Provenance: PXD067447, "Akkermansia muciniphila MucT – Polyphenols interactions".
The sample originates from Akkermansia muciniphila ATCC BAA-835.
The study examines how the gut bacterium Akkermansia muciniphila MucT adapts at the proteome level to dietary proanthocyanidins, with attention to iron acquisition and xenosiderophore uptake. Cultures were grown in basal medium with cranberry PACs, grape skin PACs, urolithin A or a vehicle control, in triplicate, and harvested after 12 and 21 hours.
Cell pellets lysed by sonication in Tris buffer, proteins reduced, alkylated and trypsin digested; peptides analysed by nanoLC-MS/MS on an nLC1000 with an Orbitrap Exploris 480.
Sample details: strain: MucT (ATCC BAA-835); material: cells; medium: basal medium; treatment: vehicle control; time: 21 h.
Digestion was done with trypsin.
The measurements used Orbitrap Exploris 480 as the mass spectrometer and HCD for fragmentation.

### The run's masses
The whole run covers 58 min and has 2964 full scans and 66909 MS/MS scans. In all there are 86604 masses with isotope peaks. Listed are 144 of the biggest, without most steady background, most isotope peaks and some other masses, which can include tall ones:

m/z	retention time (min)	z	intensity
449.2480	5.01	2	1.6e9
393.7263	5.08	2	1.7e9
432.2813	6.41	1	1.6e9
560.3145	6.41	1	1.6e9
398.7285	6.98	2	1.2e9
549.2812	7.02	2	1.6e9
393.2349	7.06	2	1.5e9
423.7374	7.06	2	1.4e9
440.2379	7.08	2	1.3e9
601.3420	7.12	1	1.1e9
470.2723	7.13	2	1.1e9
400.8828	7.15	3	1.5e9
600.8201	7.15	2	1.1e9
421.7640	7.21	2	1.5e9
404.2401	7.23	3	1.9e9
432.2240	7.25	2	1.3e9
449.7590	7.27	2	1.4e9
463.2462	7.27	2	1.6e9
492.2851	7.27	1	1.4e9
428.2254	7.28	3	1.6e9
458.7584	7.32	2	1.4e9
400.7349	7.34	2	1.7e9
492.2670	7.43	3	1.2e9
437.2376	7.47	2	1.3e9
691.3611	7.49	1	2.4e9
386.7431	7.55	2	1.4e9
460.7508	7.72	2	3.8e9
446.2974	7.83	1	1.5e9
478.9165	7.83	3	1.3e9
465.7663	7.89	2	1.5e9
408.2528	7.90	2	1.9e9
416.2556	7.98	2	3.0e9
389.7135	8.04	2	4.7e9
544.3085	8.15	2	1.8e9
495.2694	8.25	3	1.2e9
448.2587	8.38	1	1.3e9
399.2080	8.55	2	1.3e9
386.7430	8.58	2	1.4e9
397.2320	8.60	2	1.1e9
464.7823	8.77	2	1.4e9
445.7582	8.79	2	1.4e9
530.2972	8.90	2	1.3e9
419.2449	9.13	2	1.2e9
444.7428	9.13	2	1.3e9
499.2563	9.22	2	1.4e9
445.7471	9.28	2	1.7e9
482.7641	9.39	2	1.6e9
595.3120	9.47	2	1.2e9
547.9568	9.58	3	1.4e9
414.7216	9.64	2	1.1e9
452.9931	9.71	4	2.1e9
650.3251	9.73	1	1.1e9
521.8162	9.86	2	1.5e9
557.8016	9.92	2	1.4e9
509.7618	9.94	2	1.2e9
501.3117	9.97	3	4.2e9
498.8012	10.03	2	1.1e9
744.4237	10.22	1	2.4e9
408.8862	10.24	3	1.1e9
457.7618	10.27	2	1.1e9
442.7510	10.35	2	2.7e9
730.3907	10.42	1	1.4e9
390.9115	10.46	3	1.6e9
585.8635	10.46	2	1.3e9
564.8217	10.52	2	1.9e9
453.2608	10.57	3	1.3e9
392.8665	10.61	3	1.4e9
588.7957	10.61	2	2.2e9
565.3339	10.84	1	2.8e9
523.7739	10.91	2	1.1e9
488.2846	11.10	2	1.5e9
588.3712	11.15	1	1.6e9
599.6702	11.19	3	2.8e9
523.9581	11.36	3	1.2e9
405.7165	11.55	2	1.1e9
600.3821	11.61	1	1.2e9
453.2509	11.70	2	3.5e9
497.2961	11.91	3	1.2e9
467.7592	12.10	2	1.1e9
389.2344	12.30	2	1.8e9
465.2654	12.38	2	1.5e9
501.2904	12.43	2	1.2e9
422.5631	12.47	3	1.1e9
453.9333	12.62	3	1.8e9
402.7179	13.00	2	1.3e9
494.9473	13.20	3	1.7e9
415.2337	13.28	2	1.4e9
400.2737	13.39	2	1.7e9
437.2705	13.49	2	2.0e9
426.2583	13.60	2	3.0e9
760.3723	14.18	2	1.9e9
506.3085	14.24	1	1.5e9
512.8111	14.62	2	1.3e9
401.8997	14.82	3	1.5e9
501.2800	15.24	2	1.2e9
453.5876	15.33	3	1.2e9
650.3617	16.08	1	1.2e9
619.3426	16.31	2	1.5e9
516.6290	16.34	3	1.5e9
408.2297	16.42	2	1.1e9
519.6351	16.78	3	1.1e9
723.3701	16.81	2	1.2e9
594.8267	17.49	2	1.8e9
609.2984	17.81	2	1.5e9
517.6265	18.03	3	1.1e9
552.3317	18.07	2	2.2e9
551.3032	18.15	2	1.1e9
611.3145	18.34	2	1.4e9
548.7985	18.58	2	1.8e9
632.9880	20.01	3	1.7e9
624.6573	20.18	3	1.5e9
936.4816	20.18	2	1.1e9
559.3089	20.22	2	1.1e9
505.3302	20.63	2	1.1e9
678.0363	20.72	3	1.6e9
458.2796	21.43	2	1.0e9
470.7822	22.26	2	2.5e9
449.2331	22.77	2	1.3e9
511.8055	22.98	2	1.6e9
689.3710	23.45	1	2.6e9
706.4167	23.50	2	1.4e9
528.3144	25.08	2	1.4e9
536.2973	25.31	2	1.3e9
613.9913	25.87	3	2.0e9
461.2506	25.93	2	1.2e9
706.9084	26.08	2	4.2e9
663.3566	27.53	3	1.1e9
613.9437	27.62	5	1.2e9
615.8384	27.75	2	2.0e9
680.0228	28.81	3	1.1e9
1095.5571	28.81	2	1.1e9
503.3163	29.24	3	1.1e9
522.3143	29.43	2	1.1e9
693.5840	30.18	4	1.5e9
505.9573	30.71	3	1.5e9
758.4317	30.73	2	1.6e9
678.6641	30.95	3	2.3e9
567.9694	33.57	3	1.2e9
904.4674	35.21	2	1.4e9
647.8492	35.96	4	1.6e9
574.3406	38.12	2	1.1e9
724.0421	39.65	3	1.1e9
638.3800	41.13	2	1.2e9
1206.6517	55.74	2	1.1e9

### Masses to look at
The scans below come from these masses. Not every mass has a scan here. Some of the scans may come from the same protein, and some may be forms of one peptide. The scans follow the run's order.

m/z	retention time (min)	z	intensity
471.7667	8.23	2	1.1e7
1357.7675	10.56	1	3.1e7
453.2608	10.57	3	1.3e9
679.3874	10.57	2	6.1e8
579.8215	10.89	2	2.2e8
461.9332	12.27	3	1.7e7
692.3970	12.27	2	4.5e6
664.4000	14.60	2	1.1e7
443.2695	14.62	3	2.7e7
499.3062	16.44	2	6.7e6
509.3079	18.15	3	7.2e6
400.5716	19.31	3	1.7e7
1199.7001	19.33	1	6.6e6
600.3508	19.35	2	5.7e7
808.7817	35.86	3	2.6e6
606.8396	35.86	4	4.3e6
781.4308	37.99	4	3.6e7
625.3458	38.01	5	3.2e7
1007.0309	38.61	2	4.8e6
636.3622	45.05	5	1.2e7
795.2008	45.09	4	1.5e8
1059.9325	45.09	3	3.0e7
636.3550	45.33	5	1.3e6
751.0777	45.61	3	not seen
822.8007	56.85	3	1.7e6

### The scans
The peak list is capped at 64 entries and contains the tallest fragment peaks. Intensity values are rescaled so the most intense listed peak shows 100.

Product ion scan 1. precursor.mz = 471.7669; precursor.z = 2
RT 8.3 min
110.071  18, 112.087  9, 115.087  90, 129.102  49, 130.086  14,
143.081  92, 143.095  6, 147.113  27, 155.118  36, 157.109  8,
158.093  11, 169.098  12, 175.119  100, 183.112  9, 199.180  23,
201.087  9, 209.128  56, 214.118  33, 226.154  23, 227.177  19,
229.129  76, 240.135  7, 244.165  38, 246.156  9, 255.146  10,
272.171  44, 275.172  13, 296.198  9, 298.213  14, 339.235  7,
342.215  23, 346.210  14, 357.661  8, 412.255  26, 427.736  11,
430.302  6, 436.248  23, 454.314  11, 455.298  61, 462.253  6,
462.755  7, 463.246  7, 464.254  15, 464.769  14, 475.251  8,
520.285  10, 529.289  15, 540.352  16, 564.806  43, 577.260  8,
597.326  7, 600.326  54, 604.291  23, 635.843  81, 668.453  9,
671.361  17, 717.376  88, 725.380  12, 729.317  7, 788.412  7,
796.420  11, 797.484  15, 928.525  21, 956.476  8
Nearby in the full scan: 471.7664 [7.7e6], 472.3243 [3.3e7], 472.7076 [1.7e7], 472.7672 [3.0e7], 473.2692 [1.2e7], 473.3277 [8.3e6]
Marked peaks: 147.113 -> y1 +K, 275.172 -> y3 +GA, 346.210 -> y4 +A, 475.251 -> y5 +E, 604.291 -> y6 +E, 717.376 -> y7 +L, 226.154 -> b2 +(+26)-AK, 339.235 -> b3 +L, 597.326 -> b5 +EE, 725.380 -> b7 +AG, 796.420 -> b8 +A, 129.102 -> y1-H2O, 130.086 -> y1-NH3, 209.128 -> b2-NH3, 462.755 -> prec-H2O²⁺, 463.246 -> prec-NH3²⁺
Best match: (+26)-AKLEEAGAK
Match probability: 75%

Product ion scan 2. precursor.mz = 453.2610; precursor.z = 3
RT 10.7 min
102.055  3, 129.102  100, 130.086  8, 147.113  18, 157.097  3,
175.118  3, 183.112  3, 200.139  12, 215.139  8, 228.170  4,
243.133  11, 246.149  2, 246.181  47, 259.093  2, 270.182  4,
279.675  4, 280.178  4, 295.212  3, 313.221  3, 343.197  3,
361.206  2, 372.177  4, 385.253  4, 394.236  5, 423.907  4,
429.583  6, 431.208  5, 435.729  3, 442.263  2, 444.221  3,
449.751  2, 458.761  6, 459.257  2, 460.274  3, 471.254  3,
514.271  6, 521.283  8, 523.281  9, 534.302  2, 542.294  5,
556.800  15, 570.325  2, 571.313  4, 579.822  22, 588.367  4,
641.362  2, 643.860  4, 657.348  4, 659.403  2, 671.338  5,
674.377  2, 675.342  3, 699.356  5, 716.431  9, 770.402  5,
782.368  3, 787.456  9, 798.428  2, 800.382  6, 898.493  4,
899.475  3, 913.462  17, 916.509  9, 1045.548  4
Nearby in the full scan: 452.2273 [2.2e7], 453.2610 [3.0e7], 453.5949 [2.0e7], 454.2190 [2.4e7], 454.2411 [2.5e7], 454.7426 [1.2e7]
Marked peaks: 147.113 -> y1 +K, 246.181 -> y2 +V, 361.206 -> y3 +D, 460.274 -> y4 +V, 588.367 -> y5 +K, 659.403 -> y6 +A, 716.431 -> y7 +G, 787.456 -> y8 +A, 394.236 -> y8²⁺, 916.509 -> y9 +E, 458.761 -> y9²⁺, 1045.548 -> y10 +E, 523.281 -> y10²⁺, 579.822 -> y11²⁺ +L, 643.860 -> y12²⁺ +K, 429.583 -> y12³⁺, 200.139 -> b2 +AK, 313.221 -> b3 +L, 442.263 -> b4 +E, 571.313 -> b5 +E, 699.356 -> b7 +AG, 770.402 -> b8 +A, 898.493 -> b9 +K, 449.751 -> b9²⁺, 556.800 -> b11²⁺ +VD, 129.102 -> y1-H2O, 130.086 -> y1-NH3, 228.170 -> y2-H2O, 343.197 -> y3-H2O, 899.475 -> y9-NH3, 514.271 -> y10-H2O²⁺, 183.112 -> b2-NH3, 295.212 -> b3-H2O, 215.139 -> int(LE-CO), 243.133 -> int(LE), 259.093 -> int(EE), 372.177 -> int(LEE), 102.055 -> immonium E
Best match: AKLEEAGAKVDVK
Match probability: 99%

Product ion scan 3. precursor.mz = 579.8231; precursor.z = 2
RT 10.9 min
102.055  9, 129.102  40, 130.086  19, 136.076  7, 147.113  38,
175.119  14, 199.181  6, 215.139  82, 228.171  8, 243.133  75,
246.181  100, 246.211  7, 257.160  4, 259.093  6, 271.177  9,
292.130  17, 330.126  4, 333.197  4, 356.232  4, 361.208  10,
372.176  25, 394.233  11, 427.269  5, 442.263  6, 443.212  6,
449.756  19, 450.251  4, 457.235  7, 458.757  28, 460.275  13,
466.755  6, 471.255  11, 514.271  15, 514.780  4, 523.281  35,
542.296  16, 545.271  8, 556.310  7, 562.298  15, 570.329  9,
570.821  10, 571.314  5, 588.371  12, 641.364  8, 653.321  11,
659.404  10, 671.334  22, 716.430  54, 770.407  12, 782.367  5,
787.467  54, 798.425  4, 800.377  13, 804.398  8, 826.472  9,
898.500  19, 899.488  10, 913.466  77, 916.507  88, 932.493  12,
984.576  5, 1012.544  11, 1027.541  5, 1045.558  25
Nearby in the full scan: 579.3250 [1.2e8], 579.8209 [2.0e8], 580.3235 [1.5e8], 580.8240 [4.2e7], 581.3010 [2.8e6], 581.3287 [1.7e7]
Against scan 2, the neutral mass is about 199.13 Da lighter. Recurring here: that scan's y6, y7, y8, y8²⁺, y9, y9²⁺, y10 and y10²⁺. Moved by the same mass, divided by the ion's charge: scan 2's b4 to 243.133 (b2 here), b5 to 372.176 (b3 here), b11²⁺ to 457.235 (b9²⁺ here).
Marked peaks: 147.113 -> y1 +K, 246.181 -> y2 +V, 361.208 -> y3 +D, 460.275 -> y4 +V, 588.371 -> y5 +K, 659.404 -> y6 +A, 716.430 -> y7 +G, 787.467 -> y8 +A, 394.233 -> y8²⁺, 916.507 -> y9 +E, 458.757 -> y9²⁺, 1045.558 -> y10 +E, 523.281 -> y10²⁺, 243.133 -> b2 +LE, 372.176 -> b3 +E, 443.212 -> b4 +A, 798.425 -> b8, 913.466 -> b9 +D, 457.235 -> b9²⁺, 129.102 -> y1-H2O, 130.086 -> y1-NH3, 228.171 -> y2-H2O, 442.263 -> y4-H2O, 898.500 -> y9-H2O, 899.488 -> y9-NH3, 449.756 -> y9-H2O²⁺, 450.251 -> y9-NH3²⁺, 1027.541 -> y10-H2O, 514.271 -> y10-H2O²⁺, 215.139 -> a2, 570.821 -> prec-H2O²⁺, 571.314 -> prec-NH3²⁺, 257.160 -> int(GAK), 259.093 -> int(EE), 102.055 -> immonium E
Best match: LEEAGAKVDVK
Match probability: 99%

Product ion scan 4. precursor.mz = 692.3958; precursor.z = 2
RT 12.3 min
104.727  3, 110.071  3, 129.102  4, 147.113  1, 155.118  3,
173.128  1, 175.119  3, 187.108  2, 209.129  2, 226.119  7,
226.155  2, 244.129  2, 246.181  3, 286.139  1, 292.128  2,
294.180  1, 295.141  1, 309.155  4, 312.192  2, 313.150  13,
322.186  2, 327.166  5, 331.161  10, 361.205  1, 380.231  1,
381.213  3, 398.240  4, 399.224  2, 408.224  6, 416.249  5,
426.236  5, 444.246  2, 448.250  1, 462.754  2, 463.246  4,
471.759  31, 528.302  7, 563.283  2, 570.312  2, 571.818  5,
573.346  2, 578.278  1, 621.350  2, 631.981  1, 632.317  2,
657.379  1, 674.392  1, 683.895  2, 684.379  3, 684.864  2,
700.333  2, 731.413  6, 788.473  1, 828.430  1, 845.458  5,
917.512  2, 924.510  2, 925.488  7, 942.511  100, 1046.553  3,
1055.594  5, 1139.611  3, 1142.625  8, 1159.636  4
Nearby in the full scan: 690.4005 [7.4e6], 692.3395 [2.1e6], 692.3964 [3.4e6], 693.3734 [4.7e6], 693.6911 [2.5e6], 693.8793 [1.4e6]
Marked peaks: 147.113 -> y1 +K, 246.181 -> y2 +V, 361.205 -> y3 +D, 226.155 -> b2 +(+26)-AK, 924.510 -> b9, 462.754 -> b9²⁺, 129.102 -> y1-H2O, 209.129 -> b2-NH3
Best match: (+26)-AKLEEAGAKVDVK
Match probability: 25%
Lower-ranked matches: PYRRHIISWR 10%
More than one sequence is compatible with the scan.

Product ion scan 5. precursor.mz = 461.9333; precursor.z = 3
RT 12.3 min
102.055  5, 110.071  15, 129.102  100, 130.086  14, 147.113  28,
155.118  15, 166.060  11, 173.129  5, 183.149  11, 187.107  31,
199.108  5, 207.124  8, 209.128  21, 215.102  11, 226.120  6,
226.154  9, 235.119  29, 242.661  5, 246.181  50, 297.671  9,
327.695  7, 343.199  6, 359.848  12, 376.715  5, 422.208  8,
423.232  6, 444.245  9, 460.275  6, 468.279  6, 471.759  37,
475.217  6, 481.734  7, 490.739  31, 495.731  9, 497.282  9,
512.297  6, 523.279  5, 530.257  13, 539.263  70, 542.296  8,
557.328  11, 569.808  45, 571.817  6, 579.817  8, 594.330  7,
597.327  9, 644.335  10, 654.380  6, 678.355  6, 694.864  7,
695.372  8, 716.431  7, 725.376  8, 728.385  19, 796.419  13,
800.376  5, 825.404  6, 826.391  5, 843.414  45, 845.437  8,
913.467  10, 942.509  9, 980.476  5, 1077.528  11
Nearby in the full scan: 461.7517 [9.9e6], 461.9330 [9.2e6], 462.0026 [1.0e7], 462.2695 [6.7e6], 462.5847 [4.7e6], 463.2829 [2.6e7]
Against scan 2, this peptide measures about 26.02 Da heavier. Recurring here: scan 2's y1, y2, y4, y7, y10²⁺ and y11²⁺. Moved by the same mass: scan 2's b2 to 226.154, b4 to 468.279, b5 to 597.327, b7 to 725.376, b8 to 796.419.
Marked peaks: 147.113 -> y1 +K, 246.181 -> y2 +V, 460.275 -> y4 +VD, 716.431 -> y7 +GAK, 523.279 -> y10²⁺ +EEA, 579.817 -> y11²⁺ +L, 226.154 -> b2 +(+26)-AK, 468.279 -> b4 +LE, 597.327 -> b5 +E, 725.376 -> b7 +AG, 796.419 -> b8 +A, 512.297 -> b10²⁺ +KV, 569.808 -> b11²⁺ +D, 129.102 -> y1-H2O, 130.086 -> y1-NH3, 343.199 -> y3-H2O, 209.128 -> b2-NH3, 102.055 -> immonium E
Best match: (+26)-AKLEEAGAKVDVK
Match probability: 85%

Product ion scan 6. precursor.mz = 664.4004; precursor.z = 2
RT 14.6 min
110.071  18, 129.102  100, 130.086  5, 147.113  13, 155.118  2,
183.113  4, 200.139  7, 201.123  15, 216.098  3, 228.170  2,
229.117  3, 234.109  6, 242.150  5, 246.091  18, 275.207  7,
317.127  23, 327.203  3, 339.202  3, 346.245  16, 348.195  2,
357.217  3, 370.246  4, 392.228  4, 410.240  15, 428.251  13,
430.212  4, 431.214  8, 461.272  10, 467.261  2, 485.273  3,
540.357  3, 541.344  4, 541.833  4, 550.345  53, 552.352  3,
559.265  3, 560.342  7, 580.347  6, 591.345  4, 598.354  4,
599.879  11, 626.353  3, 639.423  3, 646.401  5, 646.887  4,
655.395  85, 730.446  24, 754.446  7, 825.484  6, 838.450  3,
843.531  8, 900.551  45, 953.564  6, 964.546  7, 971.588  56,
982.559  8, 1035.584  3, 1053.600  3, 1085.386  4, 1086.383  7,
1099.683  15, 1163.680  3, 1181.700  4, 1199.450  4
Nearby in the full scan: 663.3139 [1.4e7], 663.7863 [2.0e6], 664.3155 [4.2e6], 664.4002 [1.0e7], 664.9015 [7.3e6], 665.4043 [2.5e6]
Marked peaks: 147.113 -> y1 +K, 275.207 -> y2 +K, 346.245 -> y3 +A, 461.272 -> y4 +D, 560.342 -> y5 +V, 730.446 -> y7 +GL, 843.531 -> y8 +L, 900.551 -> y9 +G, 971.588 -> y10 +A, 1099.683 -> y11 +K, 550.345 -> y11²⁺, 599.879 -> y12²⁺ +V, 229.117 -> b2 +EV, 357.217 -> b3 +K, 428.251 -> b4 +A, 485.273 -> b5 +G, 598.354 -> b6 +L, 982.559 -> b10, 1053.600 -> b11 +A, 591.345 -> b12²⁺ +K, 129.102 -> y1-H2O, 130.086 -> y1-NH3, 541.344 -> y11-H2O²⁺, 541.833 -> y11-NH3²⁺, 339.202 -> b3-H2O, 410.240 -> b4-H2O, 467.261 -> b5-H2O, 580.347 -> b6-H2O, 964.546 -> b10-H2O, 1035.584 -> b11-H2O, 1163.680 -> b12-H2O, 201.123 -> a2, 655.395 -> prec-H2O²⁺, 200.139 -> int(KA), 228.170 -> int(VK), 242.150 -> int(AGL), 370.246 -> int(KAGL)
Best match: EVKAGLGLVDAKK
Match probability: 99%

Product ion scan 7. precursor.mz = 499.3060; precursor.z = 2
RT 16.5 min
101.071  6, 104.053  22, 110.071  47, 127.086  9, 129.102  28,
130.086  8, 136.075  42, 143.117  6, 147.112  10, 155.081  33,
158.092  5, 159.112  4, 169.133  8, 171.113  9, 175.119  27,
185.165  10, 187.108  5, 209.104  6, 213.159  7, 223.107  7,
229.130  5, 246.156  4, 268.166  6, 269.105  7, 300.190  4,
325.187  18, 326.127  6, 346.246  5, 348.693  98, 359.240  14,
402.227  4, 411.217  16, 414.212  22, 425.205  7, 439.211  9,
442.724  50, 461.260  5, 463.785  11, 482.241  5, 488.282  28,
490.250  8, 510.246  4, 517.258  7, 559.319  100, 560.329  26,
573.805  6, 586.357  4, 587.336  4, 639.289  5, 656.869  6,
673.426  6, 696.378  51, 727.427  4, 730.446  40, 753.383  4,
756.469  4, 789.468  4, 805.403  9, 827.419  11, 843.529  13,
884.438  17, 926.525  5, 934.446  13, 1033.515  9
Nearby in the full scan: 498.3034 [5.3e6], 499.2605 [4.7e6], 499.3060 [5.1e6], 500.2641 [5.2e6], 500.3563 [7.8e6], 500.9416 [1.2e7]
Against scan 6, the neutral mass is about 330.19 Da lighter. Shared peaks include scan 6's y1, y3, y7 and y8. Shifted by that mass: scan 6's b5 to 155.081 (b2 here), b6 to 268.166 (b3 here).
Marked peaks: 147.112 -> y1 +K, 346.246 -> y3 +AK, 673.426 -> y6 +LVD, 730.446 -> y7 +G, 843.529 -> y8 +L, 155.081 -> b2 +(+26)-AG, 268.166 -> b3 +L, 325.187 -> b4 +G, 129.102 -> y1-H2O, 130.086 -> y1-NH3, 127.086 -> a2
Best match: (+26)-AGLGLVDAKK
Match probability: 65%

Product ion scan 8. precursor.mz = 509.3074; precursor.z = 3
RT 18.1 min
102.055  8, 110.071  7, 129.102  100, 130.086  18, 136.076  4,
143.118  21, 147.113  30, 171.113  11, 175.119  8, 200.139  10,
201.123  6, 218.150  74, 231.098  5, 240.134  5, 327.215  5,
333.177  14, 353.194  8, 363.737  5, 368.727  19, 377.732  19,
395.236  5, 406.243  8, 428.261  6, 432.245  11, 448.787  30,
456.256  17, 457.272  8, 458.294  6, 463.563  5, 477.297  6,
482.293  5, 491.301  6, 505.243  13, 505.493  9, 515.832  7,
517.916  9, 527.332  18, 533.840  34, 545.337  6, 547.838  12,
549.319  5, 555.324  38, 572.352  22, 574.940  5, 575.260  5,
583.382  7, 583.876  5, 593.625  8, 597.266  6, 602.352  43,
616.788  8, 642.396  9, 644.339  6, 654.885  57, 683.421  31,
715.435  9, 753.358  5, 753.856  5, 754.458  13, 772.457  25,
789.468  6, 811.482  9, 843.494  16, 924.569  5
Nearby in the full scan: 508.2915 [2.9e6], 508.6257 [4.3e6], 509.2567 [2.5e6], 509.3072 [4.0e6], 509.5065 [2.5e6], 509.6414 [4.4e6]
Marked peaks: 147.113 -> y1 +K, 218.150 -> y2 +A, 333.177 -> y3 +D, 432.245 -> y4 +V, 602.352 -> y6 +GL, 715.435 -> y7 +L, 772.457 -> y8 +G, 843.494 -> y9 +A, 171.113 -> b2 +AV, 327.215 -> b3 +R, 456.256 -> b4 +E, 555.324 -> b5 +V, 683.421 -> b6 +K, 754.458 -> b7 +A, 377.732 -> b7²⁺, 811.482 -> b8 +G, 406.243 -> b8²⁺, 924.569 -> b9 +L, 491.301 -> b10²⁺ +G, 547.838 -> b11²⁺ +L, 654.885 -> b13²⁺ +VD, 129.102 -> y1-H2O, 130.086 -> y1-NH3, 200.139 -> y2-H2O, 201.123 -> y2-NH3, 477.297 -> y10-H2O²⁺, 368.727 -> b7-H2O²⁺, 482.293 -> b10-H2O²⁺, 143.118 -> a2, 428.261 -> a4, 527.332 -> a5, 102.055 -> immonium E
Best match: AVREVKAGLGLVDAK
Match probability: 99%

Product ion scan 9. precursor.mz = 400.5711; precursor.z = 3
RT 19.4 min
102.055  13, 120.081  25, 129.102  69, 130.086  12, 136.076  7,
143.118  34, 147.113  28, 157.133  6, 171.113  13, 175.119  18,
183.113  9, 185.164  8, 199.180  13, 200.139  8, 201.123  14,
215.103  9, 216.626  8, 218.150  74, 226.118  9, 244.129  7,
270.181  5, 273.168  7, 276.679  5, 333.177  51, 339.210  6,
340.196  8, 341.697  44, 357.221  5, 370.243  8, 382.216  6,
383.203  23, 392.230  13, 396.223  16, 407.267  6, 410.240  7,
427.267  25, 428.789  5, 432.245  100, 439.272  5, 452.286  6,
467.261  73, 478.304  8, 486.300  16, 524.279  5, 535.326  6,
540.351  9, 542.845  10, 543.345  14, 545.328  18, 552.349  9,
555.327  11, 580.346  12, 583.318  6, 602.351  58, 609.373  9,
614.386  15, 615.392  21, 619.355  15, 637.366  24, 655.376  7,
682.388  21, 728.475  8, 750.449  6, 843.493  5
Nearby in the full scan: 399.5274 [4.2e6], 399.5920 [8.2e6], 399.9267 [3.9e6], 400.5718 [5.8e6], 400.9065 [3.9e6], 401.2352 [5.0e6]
Compared with scan 6, the neutral mass is about 128.09 Da lighter. The peaks in common include scan 6's y1. Shifted by that mass: that scan's y3 to 218.150 (y2 here), y4 to 333.177 (y3 here), y5 to 432.245 (y4 here), y7 to 602.351 (y6 here), y10 to 843.493 (y9 here).
Marked peaks: 147.113 -> y1 +K, 218.150 -> y2 +A, 333.177 -> y3 +D, 432.245 -> y4 +V, 216.626 -> y4²⁺, 545.328 -> y5 +L, 273.168 -> y5²⁺, 602.351 -> y6 +G, 843.493 -> y9 +AGL, 486.300 -> y10²⁺ +K, 655.376 -> b7, 129.102 -> y1-H2O, 130.086 -> y1-NH3, 200.139 -> y2-H2O, 410.240 -> b4-H2O, 467.261 -> b5-H2O, 580.346 -> b6-H2O, 637.366 -> b7-H2O, 750.449 -> b8-H2O, 102.055 -> a1, 201.123 -> a2, 143.118 -> int(GL-CO), 171.113 -> int(GL), 215.103 -> int(VD), 270.181 -> int(GLV), 370.243 -> int(KAGL)
Best match: EVKAGLGLVDAK
Match probability: 99%

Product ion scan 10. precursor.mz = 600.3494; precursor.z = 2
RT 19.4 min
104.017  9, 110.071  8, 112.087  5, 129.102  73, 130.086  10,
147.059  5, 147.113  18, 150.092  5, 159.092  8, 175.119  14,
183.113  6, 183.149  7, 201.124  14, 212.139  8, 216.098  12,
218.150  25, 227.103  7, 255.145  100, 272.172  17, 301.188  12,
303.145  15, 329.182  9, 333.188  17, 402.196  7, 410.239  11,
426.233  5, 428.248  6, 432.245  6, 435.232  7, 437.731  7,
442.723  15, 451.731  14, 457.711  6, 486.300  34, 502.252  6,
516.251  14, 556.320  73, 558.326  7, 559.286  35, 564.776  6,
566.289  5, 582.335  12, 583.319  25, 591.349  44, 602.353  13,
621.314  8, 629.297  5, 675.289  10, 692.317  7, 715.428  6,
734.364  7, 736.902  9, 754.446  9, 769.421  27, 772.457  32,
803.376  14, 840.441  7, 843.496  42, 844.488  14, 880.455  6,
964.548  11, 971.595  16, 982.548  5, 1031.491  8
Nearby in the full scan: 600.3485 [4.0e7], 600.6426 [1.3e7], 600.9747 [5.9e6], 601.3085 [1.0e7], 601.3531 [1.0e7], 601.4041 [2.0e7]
The same neutral mass as scan 9, at another charge and at about the same time. The peaks in common include that scan's y1, y2, y4, y6, y9 and y10²⁺.
Marked peaks: 147.113 -> y1 +K, 218.150 -> y2 +A, 432.245 -> y4 +VD, 602.353 -> y6 +GL, 715.428 -> y7 +L, 772.457 -> y8 +G, 843.496 -> y9 +A, 971.595 -> y10 +K, 486.300 -> y10²⁺, 428.248 -> b4, 982.548 -> b10, 129.102 -> y1-H2O, 130.086 -> y1-NH3, 754.446 -> y8-H2O, 410.239 -> b4-H2O, 964.548 -> b10-H2O, 201.124 -> a2, 591.349 -> prec-H2O²⁺
Best match: EVKAGLGLVDAK
Match probability: 90%

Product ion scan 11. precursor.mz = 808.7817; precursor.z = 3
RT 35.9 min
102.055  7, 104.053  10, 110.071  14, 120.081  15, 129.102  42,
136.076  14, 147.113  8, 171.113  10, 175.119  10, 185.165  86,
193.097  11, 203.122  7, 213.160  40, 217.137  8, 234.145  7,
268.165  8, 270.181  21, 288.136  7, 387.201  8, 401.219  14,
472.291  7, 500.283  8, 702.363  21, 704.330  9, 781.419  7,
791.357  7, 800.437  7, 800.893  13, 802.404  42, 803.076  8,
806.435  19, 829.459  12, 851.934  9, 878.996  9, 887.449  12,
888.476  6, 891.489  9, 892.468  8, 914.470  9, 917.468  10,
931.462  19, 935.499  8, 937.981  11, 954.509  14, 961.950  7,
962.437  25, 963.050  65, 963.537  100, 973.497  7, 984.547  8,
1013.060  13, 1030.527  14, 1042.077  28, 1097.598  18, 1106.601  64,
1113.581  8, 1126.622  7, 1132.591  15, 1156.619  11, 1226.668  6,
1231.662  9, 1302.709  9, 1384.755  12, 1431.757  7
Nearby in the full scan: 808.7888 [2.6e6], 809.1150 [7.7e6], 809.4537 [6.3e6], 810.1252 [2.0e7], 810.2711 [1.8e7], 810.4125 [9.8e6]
Marked peaks: 147.113 -> y1 +K, 917.468 -> y9, 1132.591 -> y11 +SK, 1231.662 -> y12 +V, 1302.709 -> y13 +A, 1431.757 -> y14 +E, 829.459 -> y16²⁺ +IL, 878.996 -> y17²⁺ +V, 963.050 -> y19²⁺ +PA, 1042.077 -> y21²⁺ +GT, 1106.601 -> y22²⁺ +E, 213.160 -> b2 +LV, 129.102 -> y1-H2O, 954.509 -> y19-NH3²⁺, 1097.598 -> y22-H2O²⁺, 185.165 -> a2, 268.165 -> int(PAV), 102.055 -> immonium E
Best match: LVEGTPAVILEAVSKDEANAAKAK
Match probability: 90%

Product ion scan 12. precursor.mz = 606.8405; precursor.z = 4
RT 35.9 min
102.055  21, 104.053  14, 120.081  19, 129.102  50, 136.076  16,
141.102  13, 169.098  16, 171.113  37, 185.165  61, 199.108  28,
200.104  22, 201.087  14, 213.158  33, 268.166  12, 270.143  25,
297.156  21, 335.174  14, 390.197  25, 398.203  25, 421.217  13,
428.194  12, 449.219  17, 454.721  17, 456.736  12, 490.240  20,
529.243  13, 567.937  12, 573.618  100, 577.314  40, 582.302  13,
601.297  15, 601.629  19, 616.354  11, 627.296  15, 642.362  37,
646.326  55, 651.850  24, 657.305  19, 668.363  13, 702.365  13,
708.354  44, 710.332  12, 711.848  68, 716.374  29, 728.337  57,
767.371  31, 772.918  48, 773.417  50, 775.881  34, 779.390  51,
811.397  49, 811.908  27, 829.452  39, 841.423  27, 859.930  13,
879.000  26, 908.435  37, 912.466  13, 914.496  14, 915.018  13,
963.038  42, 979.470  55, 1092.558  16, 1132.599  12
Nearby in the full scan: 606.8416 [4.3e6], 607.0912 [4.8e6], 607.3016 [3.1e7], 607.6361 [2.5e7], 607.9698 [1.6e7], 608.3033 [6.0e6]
Same neutral mass as scan 11, at another charge and at about the same time. Recurring here: that scan's b2, y11, y16²⁺, y17²⁺ and y19²⁺.
Marked peaks: 1132.599 -> y11, 651.850 -> y13²⁺ +AV, 716.374 -> y14²⁺ +E, 772.918 -> y15²⁺ +L, 829.452 -> y16²⁺ +I, 879.000 -> y17²⁺ +V, 914.496 -> y18²⁺ +A, 963.038 -> y19²⁺ +P, 642.362 -> y19³⁺, 213.158 -> b2 +LV, 668.363 -> b7, 129.102 -> y1-H2O, 185.165 -> a2, 268.166 -> int(PAV), 102.055 -> immonium E, 773.417 -> y15²⁺+i
Best match: LVEGTPAVILEAVSKDEANAAKAK
Match probability: 90%
Apparently also in the isolation window: TPAQMGAALAEAMKNKGM, charge 3, m/z 607.30; its peaks: 199.108 -> b2, 270.143 -> b3, 335.174 -> y3, 398.203 -> b4, 449.219 -> y4, 529.243 -> b5, 577.314 -> y5, 657.305 -> b7, 708.354 -> y6, 728.337 -> b8, 779.390 -> y7, 841.423 -> b9, 908.435 -> y8, 912.466 -> b10, 979.470 -> y9, 1092.558 -> y10

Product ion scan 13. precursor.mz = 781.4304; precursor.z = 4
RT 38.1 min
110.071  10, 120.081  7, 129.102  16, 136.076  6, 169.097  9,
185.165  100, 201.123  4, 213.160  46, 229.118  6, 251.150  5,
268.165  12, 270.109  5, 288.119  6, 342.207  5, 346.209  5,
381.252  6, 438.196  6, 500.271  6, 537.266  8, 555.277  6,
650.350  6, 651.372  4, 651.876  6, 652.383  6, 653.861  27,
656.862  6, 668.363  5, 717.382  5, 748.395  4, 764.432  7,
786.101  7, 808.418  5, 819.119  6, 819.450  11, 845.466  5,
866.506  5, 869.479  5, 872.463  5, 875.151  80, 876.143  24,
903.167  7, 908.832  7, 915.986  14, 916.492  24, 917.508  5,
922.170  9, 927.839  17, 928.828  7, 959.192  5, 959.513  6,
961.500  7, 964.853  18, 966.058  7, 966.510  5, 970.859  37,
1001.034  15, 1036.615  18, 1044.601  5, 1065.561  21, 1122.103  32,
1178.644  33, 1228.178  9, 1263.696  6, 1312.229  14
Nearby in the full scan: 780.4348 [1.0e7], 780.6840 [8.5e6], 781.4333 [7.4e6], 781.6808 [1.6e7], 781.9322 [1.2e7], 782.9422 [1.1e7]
Compared with scan 12, the neutral mass is about 698.36 Da heavier. The peaks in common include scan 12's b2 and b7. Shifted by that mass, divided by the ion's charge: that scan's y13²⁺ to 1001.034 (y20²⁺ here), y14²⁺ to 1065.561 (y21²⁺ here), y15²⁺ to 1122.103 (y22²⁺ here), y16²⁺ to 1178.644 (y23²⁺ here), y17²⁺ to 1228.178 (y24²⁺ here).
Marked peaks: 346.209 -> y4, 717.382 -> y7 +LEE, 845.466 -> y8 +K, 1044.601 -> y10 +KA, 808.418 -> y16²⁺, 872.463 -> y17²⁺ +K, 915.986 -> y18²⁺ +S, 1001.034 -> y20²⁺ +AV, 1065.561 -> y21²⁺ +E, 1122.103 -> y22²⁺ +L, 748.395 -> y22³⁺, 1178.644 -> y23²⁺ +I, 786.101 -> y23³⁺, 1228.178 -> y24²⁺ +V, 819.119 -> y24³⁺, 1263.696 -> y25²⁺ +A, 1312.229 -> y26²⁺ +P, 875.151 -> y26³⁺, 908.832 -> y27³⁺ +T, 927.839 -> y28³⁺ +G, 970.859 -> y29³⁺ +E, 213.160 -> b2 +LV, 342.207 -> b3 +E, 500.271 -> b5 +GT, 668.363 -> b7 +PA, 129.102 -> y1-H2O, 201.123 -> y2-NH3, 650.350 -> b7-H2O, 185.165 -> a2, 169.097 -> int(PA), 229.118 -> int(VE), 268.165 -> int(PAV), 270.109 -> int(EGT-H2O), 288.119 -> int(EGT), 381.252 -> int(PAVI), 819.450 -> y24³⁺+i, 916.492 -> y18²⁺+i
Best match: LVEGTPAVILEAVSKDEANAAKAKLEEAGAK
Match probability: 99%

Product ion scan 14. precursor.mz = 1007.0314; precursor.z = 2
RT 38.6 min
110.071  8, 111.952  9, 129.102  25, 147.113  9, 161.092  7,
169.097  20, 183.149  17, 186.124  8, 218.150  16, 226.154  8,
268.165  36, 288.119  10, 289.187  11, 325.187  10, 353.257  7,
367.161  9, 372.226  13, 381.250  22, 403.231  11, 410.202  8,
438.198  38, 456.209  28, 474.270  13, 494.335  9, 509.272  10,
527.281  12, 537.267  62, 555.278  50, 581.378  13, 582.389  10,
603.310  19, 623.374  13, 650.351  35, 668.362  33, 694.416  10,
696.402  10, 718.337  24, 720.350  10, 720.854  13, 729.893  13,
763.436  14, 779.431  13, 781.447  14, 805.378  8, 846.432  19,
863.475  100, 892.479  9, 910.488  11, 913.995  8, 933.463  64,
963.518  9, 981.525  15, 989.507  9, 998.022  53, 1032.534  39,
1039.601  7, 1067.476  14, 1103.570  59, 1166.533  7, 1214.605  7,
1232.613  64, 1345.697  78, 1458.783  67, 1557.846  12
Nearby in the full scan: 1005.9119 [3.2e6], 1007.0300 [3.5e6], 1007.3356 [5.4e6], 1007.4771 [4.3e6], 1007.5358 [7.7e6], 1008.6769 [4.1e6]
Marked peaks: 147.113 -> y1 +K, 218.150 -> y2 +A, 289.187 -> y3 +A, 403.231 -> y4 +N, 474.270 -> y5 +A, 603.310 -> y6 +E, 718.337 -> y7 +D, 846.432 -> y8 +K, 933.463 -> y9 +S, 1032.534 -> y10 +V, 1103.570 -> y11 +A, 1232.613 -> y12 +E, 1345.697 -> y13 +L, 1458.783 -> y14 +I, 729.893 -> y14²⁺, 1557.846 -> y15 +V, 779.431 -> y15²⁺, 863.475 -> y17²⁺ +PA, 913.995 -> y18²⁺ +T, 288.119 -> b3 +EGT, 456.209 -> b5 +PA, 555.278 -> b6 +V, 668.362 -> b7 +I, 781.447 -> b8 +L, 910.488 -> b9 +E, 981.525 -> b10 +A, 129.102 -> y1-H2O, 1214.605 -> y12-H2O, 367.161 -> b4-H2O, 438.198 -> b5-H2O, 537.267 -> b6-H2O, 650.351 -> b7-H2O, 763.436 -> b8-H2O, 892.479 -> b9-H2O, 963.518 -> b10-H2O, 527.281 -> a6, 998.022 -> prec-H2O²⁺, 169.097 -> int(PA), 268.165 -> int(PAV), 381.250 -> int(PAVI), 494.335 -> int(PAVIL), 623.374 -> int(PAVILE)
Best match: EGTPAVILEAVSKDEANAAK
Match probability: 99%

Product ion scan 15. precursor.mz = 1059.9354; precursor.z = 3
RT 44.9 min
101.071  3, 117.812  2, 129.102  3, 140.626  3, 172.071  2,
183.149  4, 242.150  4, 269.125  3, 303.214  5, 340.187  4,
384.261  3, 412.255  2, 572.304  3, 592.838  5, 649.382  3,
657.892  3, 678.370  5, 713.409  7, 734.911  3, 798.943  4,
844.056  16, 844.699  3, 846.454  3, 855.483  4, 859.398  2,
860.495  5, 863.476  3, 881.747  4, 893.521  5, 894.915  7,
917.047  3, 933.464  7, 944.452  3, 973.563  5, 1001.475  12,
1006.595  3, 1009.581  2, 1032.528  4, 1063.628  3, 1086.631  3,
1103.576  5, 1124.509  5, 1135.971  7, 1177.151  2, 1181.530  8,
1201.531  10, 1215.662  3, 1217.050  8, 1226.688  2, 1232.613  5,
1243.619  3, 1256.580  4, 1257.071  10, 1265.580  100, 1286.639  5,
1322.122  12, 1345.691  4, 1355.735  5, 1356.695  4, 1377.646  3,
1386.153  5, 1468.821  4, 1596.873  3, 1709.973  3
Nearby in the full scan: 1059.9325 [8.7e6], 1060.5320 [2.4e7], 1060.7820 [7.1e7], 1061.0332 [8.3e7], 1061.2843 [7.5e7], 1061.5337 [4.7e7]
Against scan 14, the neutral mass is about 1164.74 Da heavier. Shared peaks include scan 14's y9, y10, y11, y12, y13 and y17²⁺.
Marked peaks: 933.464 -> y9, 1032.528 -> y10 +V, 1103.576 -> y11 +A, 1232.613 -> y12 +E, 1345.691 -> y13 +L, 863.476 -> y17²⁺, 1177.151 -> y23²⁺, 1468.821 -> y29²⁺, 242.150 -> b3 +AGL, 412.255 -> b5 +GL, 917.047 -> b19²⁺, 129.102 -> y1-H2O, 101.071 -> a2, 384.261 -> a5
Best match: AGLGLVDAKKLVEGTPAVILEAVSKDEANAAK
Match probability: 90%
Apparently also in the isolation window: GNPLELLRLGYELQLPANMDNVAYYGRGPEENYADRK, charge 4, m/z 1060.53; its peaks: 172.071 -> b2, 269.125 -> b3, 303.214 -> y2, 893.521 -> b8, 1063.628 -> b10, 1226.688 -> b11, 1355.735 -> b12, 1596.873 -> b14

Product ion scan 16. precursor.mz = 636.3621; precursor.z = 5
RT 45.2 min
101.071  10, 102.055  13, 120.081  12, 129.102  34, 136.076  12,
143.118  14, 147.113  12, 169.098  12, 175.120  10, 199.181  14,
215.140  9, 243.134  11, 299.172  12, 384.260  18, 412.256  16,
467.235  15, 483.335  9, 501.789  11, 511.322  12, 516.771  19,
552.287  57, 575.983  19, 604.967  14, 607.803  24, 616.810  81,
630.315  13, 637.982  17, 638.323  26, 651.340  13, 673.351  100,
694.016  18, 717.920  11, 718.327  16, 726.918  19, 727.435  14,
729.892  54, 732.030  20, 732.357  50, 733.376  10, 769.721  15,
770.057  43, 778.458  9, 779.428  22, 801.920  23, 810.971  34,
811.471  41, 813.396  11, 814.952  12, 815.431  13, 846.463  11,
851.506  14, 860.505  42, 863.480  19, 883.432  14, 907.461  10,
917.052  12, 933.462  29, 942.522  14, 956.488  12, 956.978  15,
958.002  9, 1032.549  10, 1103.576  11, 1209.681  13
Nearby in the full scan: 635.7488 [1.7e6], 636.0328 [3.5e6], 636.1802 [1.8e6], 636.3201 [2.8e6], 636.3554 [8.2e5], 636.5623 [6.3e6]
The same neutral mass as scan 15, at another charge and at about the same time. The peaks in common include scan 15's b5, b19²⁺, y9, y11 and y17²⁺.
Marked peaks: 147.113 -> y1 +K, 718.327 -> y7, 933.462 -> y9 +SK, 467.235 -> y9²⁺, 516.771 -> y10²⁺ +V, 1103.576 -> y11 +A, 552.287 -> y11²⁺, 616.810 -> y12²⁺ +E, 673.351 -> y13²⁺ +L, 729.892 -> y14²⁺ +I, 779.428 -> y15²⁺ +V, 814.952 -> y16²⁺ +A, 863.480 -> y17²⁺ +P, 575.983 -> y17³⁺, 299.172 -> b4, 412.256 -> b5 +L, 511.322 -> b6 +V, 726.918 -> b15²⁺, 810.971 -> b17²⁺ +PA, 860.505 -> b18²⁺ +V, 917.052 -> b19²⁺ +I, 129.102 -> y1-H2O, 607.803 -> y12-H2O²⁺, 717.920 -> b15-H2O²⁺, 851.506 -> b18-H2O²⁺, 101.071 -> a2, 384.260 -> a5, 169.098 -> int(PA), 215.140 -> int(LE-CO), 243.134 -> int(LE), 102.055 -> immonium E, 811.471 -> b17²⁺+i
Best match: AGLGLVDAKKLVEGTPAVILEAVSKDEANAAK
Match probability: 90%

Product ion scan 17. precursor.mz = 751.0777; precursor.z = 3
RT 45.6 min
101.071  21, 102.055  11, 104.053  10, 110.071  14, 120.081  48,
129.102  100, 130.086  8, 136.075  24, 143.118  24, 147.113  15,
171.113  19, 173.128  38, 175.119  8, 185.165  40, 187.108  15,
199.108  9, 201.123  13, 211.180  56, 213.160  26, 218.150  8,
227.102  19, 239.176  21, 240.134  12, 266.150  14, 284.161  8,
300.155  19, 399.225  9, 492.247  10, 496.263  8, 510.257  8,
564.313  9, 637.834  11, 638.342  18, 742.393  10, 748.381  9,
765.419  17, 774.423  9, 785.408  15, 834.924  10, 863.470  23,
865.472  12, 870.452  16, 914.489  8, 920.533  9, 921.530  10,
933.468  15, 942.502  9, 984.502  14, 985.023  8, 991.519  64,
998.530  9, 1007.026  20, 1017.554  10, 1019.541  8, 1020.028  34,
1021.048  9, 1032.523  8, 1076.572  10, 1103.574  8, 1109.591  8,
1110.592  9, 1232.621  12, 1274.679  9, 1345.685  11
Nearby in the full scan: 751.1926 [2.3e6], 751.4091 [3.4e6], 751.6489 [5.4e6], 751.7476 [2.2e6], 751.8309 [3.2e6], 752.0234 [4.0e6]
Marked peaks: 147.113 -> y1 +K, 218.150 -> y2 +A, 933.468 -> y9, 1032.523 -> y10 +V, 1103.574 -> y11 +A, 1232.621 -> y12 +E, 1345.685 -> y13 +L, 863.470 -> y17²⁺, 942.502 -> y19²⁺ +GT, 1007.026 -> y20²⁺ +E, 239.176 -> b2 +(+26)-LV, 1017.554 -> b20²⁺, 129.102 -> y1-H2O, 130.086 -> y1-NH3, 201.123 -> y2-NH3, 998.530 -> y20-NH3²⁺, 211.180 -> a2, 300.155 -> int(EAV), 102.055 -> immonium E
Best match: (+26)-LVEGTPAVILEAVSKDEANAAK
Match probability: 35%

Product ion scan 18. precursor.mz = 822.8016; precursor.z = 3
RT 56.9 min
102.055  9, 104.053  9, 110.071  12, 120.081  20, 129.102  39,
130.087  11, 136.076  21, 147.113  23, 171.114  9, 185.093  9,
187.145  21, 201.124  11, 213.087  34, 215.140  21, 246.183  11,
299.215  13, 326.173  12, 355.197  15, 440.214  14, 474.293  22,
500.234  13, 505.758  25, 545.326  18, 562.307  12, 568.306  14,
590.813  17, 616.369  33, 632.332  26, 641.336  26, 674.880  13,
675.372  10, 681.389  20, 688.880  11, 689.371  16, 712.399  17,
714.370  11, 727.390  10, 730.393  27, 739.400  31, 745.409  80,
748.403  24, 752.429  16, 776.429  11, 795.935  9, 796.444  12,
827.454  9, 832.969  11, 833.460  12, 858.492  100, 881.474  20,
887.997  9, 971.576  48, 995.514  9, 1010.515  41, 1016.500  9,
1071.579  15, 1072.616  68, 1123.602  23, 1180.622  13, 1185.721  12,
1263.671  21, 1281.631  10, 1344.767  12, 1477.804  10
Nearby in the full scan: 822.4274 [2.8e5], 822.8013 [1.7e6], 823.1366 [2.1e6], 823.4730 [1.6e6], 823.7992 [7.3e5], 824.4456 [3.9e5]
Marked peaks: 147.113 -> y1 +K, 246.183 -> y2 +V, 474.293 -> y4 +DL, 545.326 -> y5 +A, 616.369 -> y6 +A, 745.409 -> y7 +E, 858.492 -> y8 +L, 971.576 -> y9 +I, 1072.616 -> y10 +T, 1185.721 -> y11 +L, 213.087 -> b2 +(+26)-AD, 326.173 -> b3 +I, 440.214 -> b4 +N, 568.306 -> b5 +K, 681.389 -> b6 +I, 752.429 -> b7 +A, 881.474 -> b8 +E, 1010.515 -> b9 +E, 505.758 -> b9²⁺, 1123.602 -> b10 +L, 562.307 -> b10²⁺, 1180.622 -> b11 +G, 590.813 -> b11²⁺, 641.336 -> b12²⁺ +T, 748.403 -> b14²⁺ +LT, 129.102 -> y1-H2O, 130.087 -> y1-NH3, 727.390 -> y7-H2O, 1263.671 -> b12-H2O, 632.332 -> b12-H2O²⁺, 688.880 -> b13-H2O²⁺, 689.371 -> b13-NH3²⁺, 1477.804 -> b14-H2O, 739.400 -> b14-H2O²⁺, 795.935 -> b15-H2O²⁺, 796.444 -> b15-NH3²⁺, 185.093 -> a2, 171.114 -> int(LG), 187.145 -> int(TL-CO), 215.140 -> int(TL), 102.055 -> immonium E
Best match: (+26)-ADINKIAEELGTLTILEAADLVK
Match probability: 75%

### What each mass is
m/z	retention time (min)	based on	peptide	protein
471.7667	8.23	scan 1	(+26)-AKLEEAGAK (uncertain)	rplL, if the peptide is right
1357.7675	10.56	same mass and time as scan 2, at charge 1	AKLEEAGAKVDVK	rplL
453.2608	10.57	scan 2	AKLEEAGAKVDVK	rplL
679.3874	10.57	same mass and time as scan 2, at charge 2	AKLEEAGAKVDVK	rplL
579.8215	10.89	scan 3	LEEAGAKVDVK	rplL
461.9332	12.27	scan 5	(+26)-AKLEEAGAKVDVK	rplL
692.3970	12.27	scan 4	(+26)-AKLEEAGAKVDVK (only a guess)	rplL, if the peptide is right
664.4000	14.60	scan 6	EVKAGLGLVDAKK	rplL
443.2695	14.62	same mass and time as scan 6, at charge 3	EVKAGLGLVDAKK	rplL
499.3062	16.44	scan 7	(+26)-AGLGLVDAKK (uncertain)	rplL, if the peptide is right
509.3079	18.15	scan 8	AVREVKAGLGLVDAK	rplL
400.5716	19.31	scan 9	EVKAGLGLVDAK	rplL
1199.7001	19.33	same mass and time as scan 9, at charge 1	EVKAGLGLVDAK	rplL
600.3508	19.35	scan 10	EVKAGLGLVDAK	rplL
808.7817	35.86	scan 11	LVEGTPAVILEAVSKDEANAAKAK	rplL
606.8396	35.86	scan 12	LVEGTPAVILEAVSKDEANAAKAK	rplL
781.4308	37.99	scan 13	LVEGTPAVILEAVSKDEANAAKAKLEEAGAK	rplL
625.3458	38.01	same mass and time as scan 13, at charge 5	LVEGTPAVILEAVSKDEANAAKAKLEEAGAK	rplL
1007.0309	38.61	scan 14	EGTPAVILEAVSKDEANAAK	rplL
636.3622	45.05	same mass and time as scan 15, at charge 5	AGLGLVDAKKLVEGTPAVILEAVSKDEANAAK	rplL
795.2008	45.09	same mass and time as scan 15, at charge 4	AGLGLVDAKKLVEGTPAVILEAVSKDEANAAK	rplL
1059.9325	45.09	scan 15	AGLGLVDAKKLVEGTPAVILEAVSKDEANAAK	rplL
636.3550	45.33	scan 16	AGLGLVDAKKLVEGTPAVILEAVSKDEANAAK	rplL
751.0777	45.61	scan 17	(+26)-LVEGTPAVILEAVSKDEANAAK (only a guess)	rplL, if the peptide is right
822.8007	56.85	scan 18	(+26)-ADINKIAEELGTLTILEAADLVK (uncertain)	rplL, if the peptide is right

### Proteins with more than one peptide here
- Scans 2, 3, 5, 6, 8, 9, 10, 11, 12, 13, 14, 15 and 16: 9 peptides of Large ribosomal subunit protein bL12 (rplL, B2UQY3). These scans cover residues 74-124 of its 124 residues. Scans 1, 4, 7, 17 and 18 may belong here too.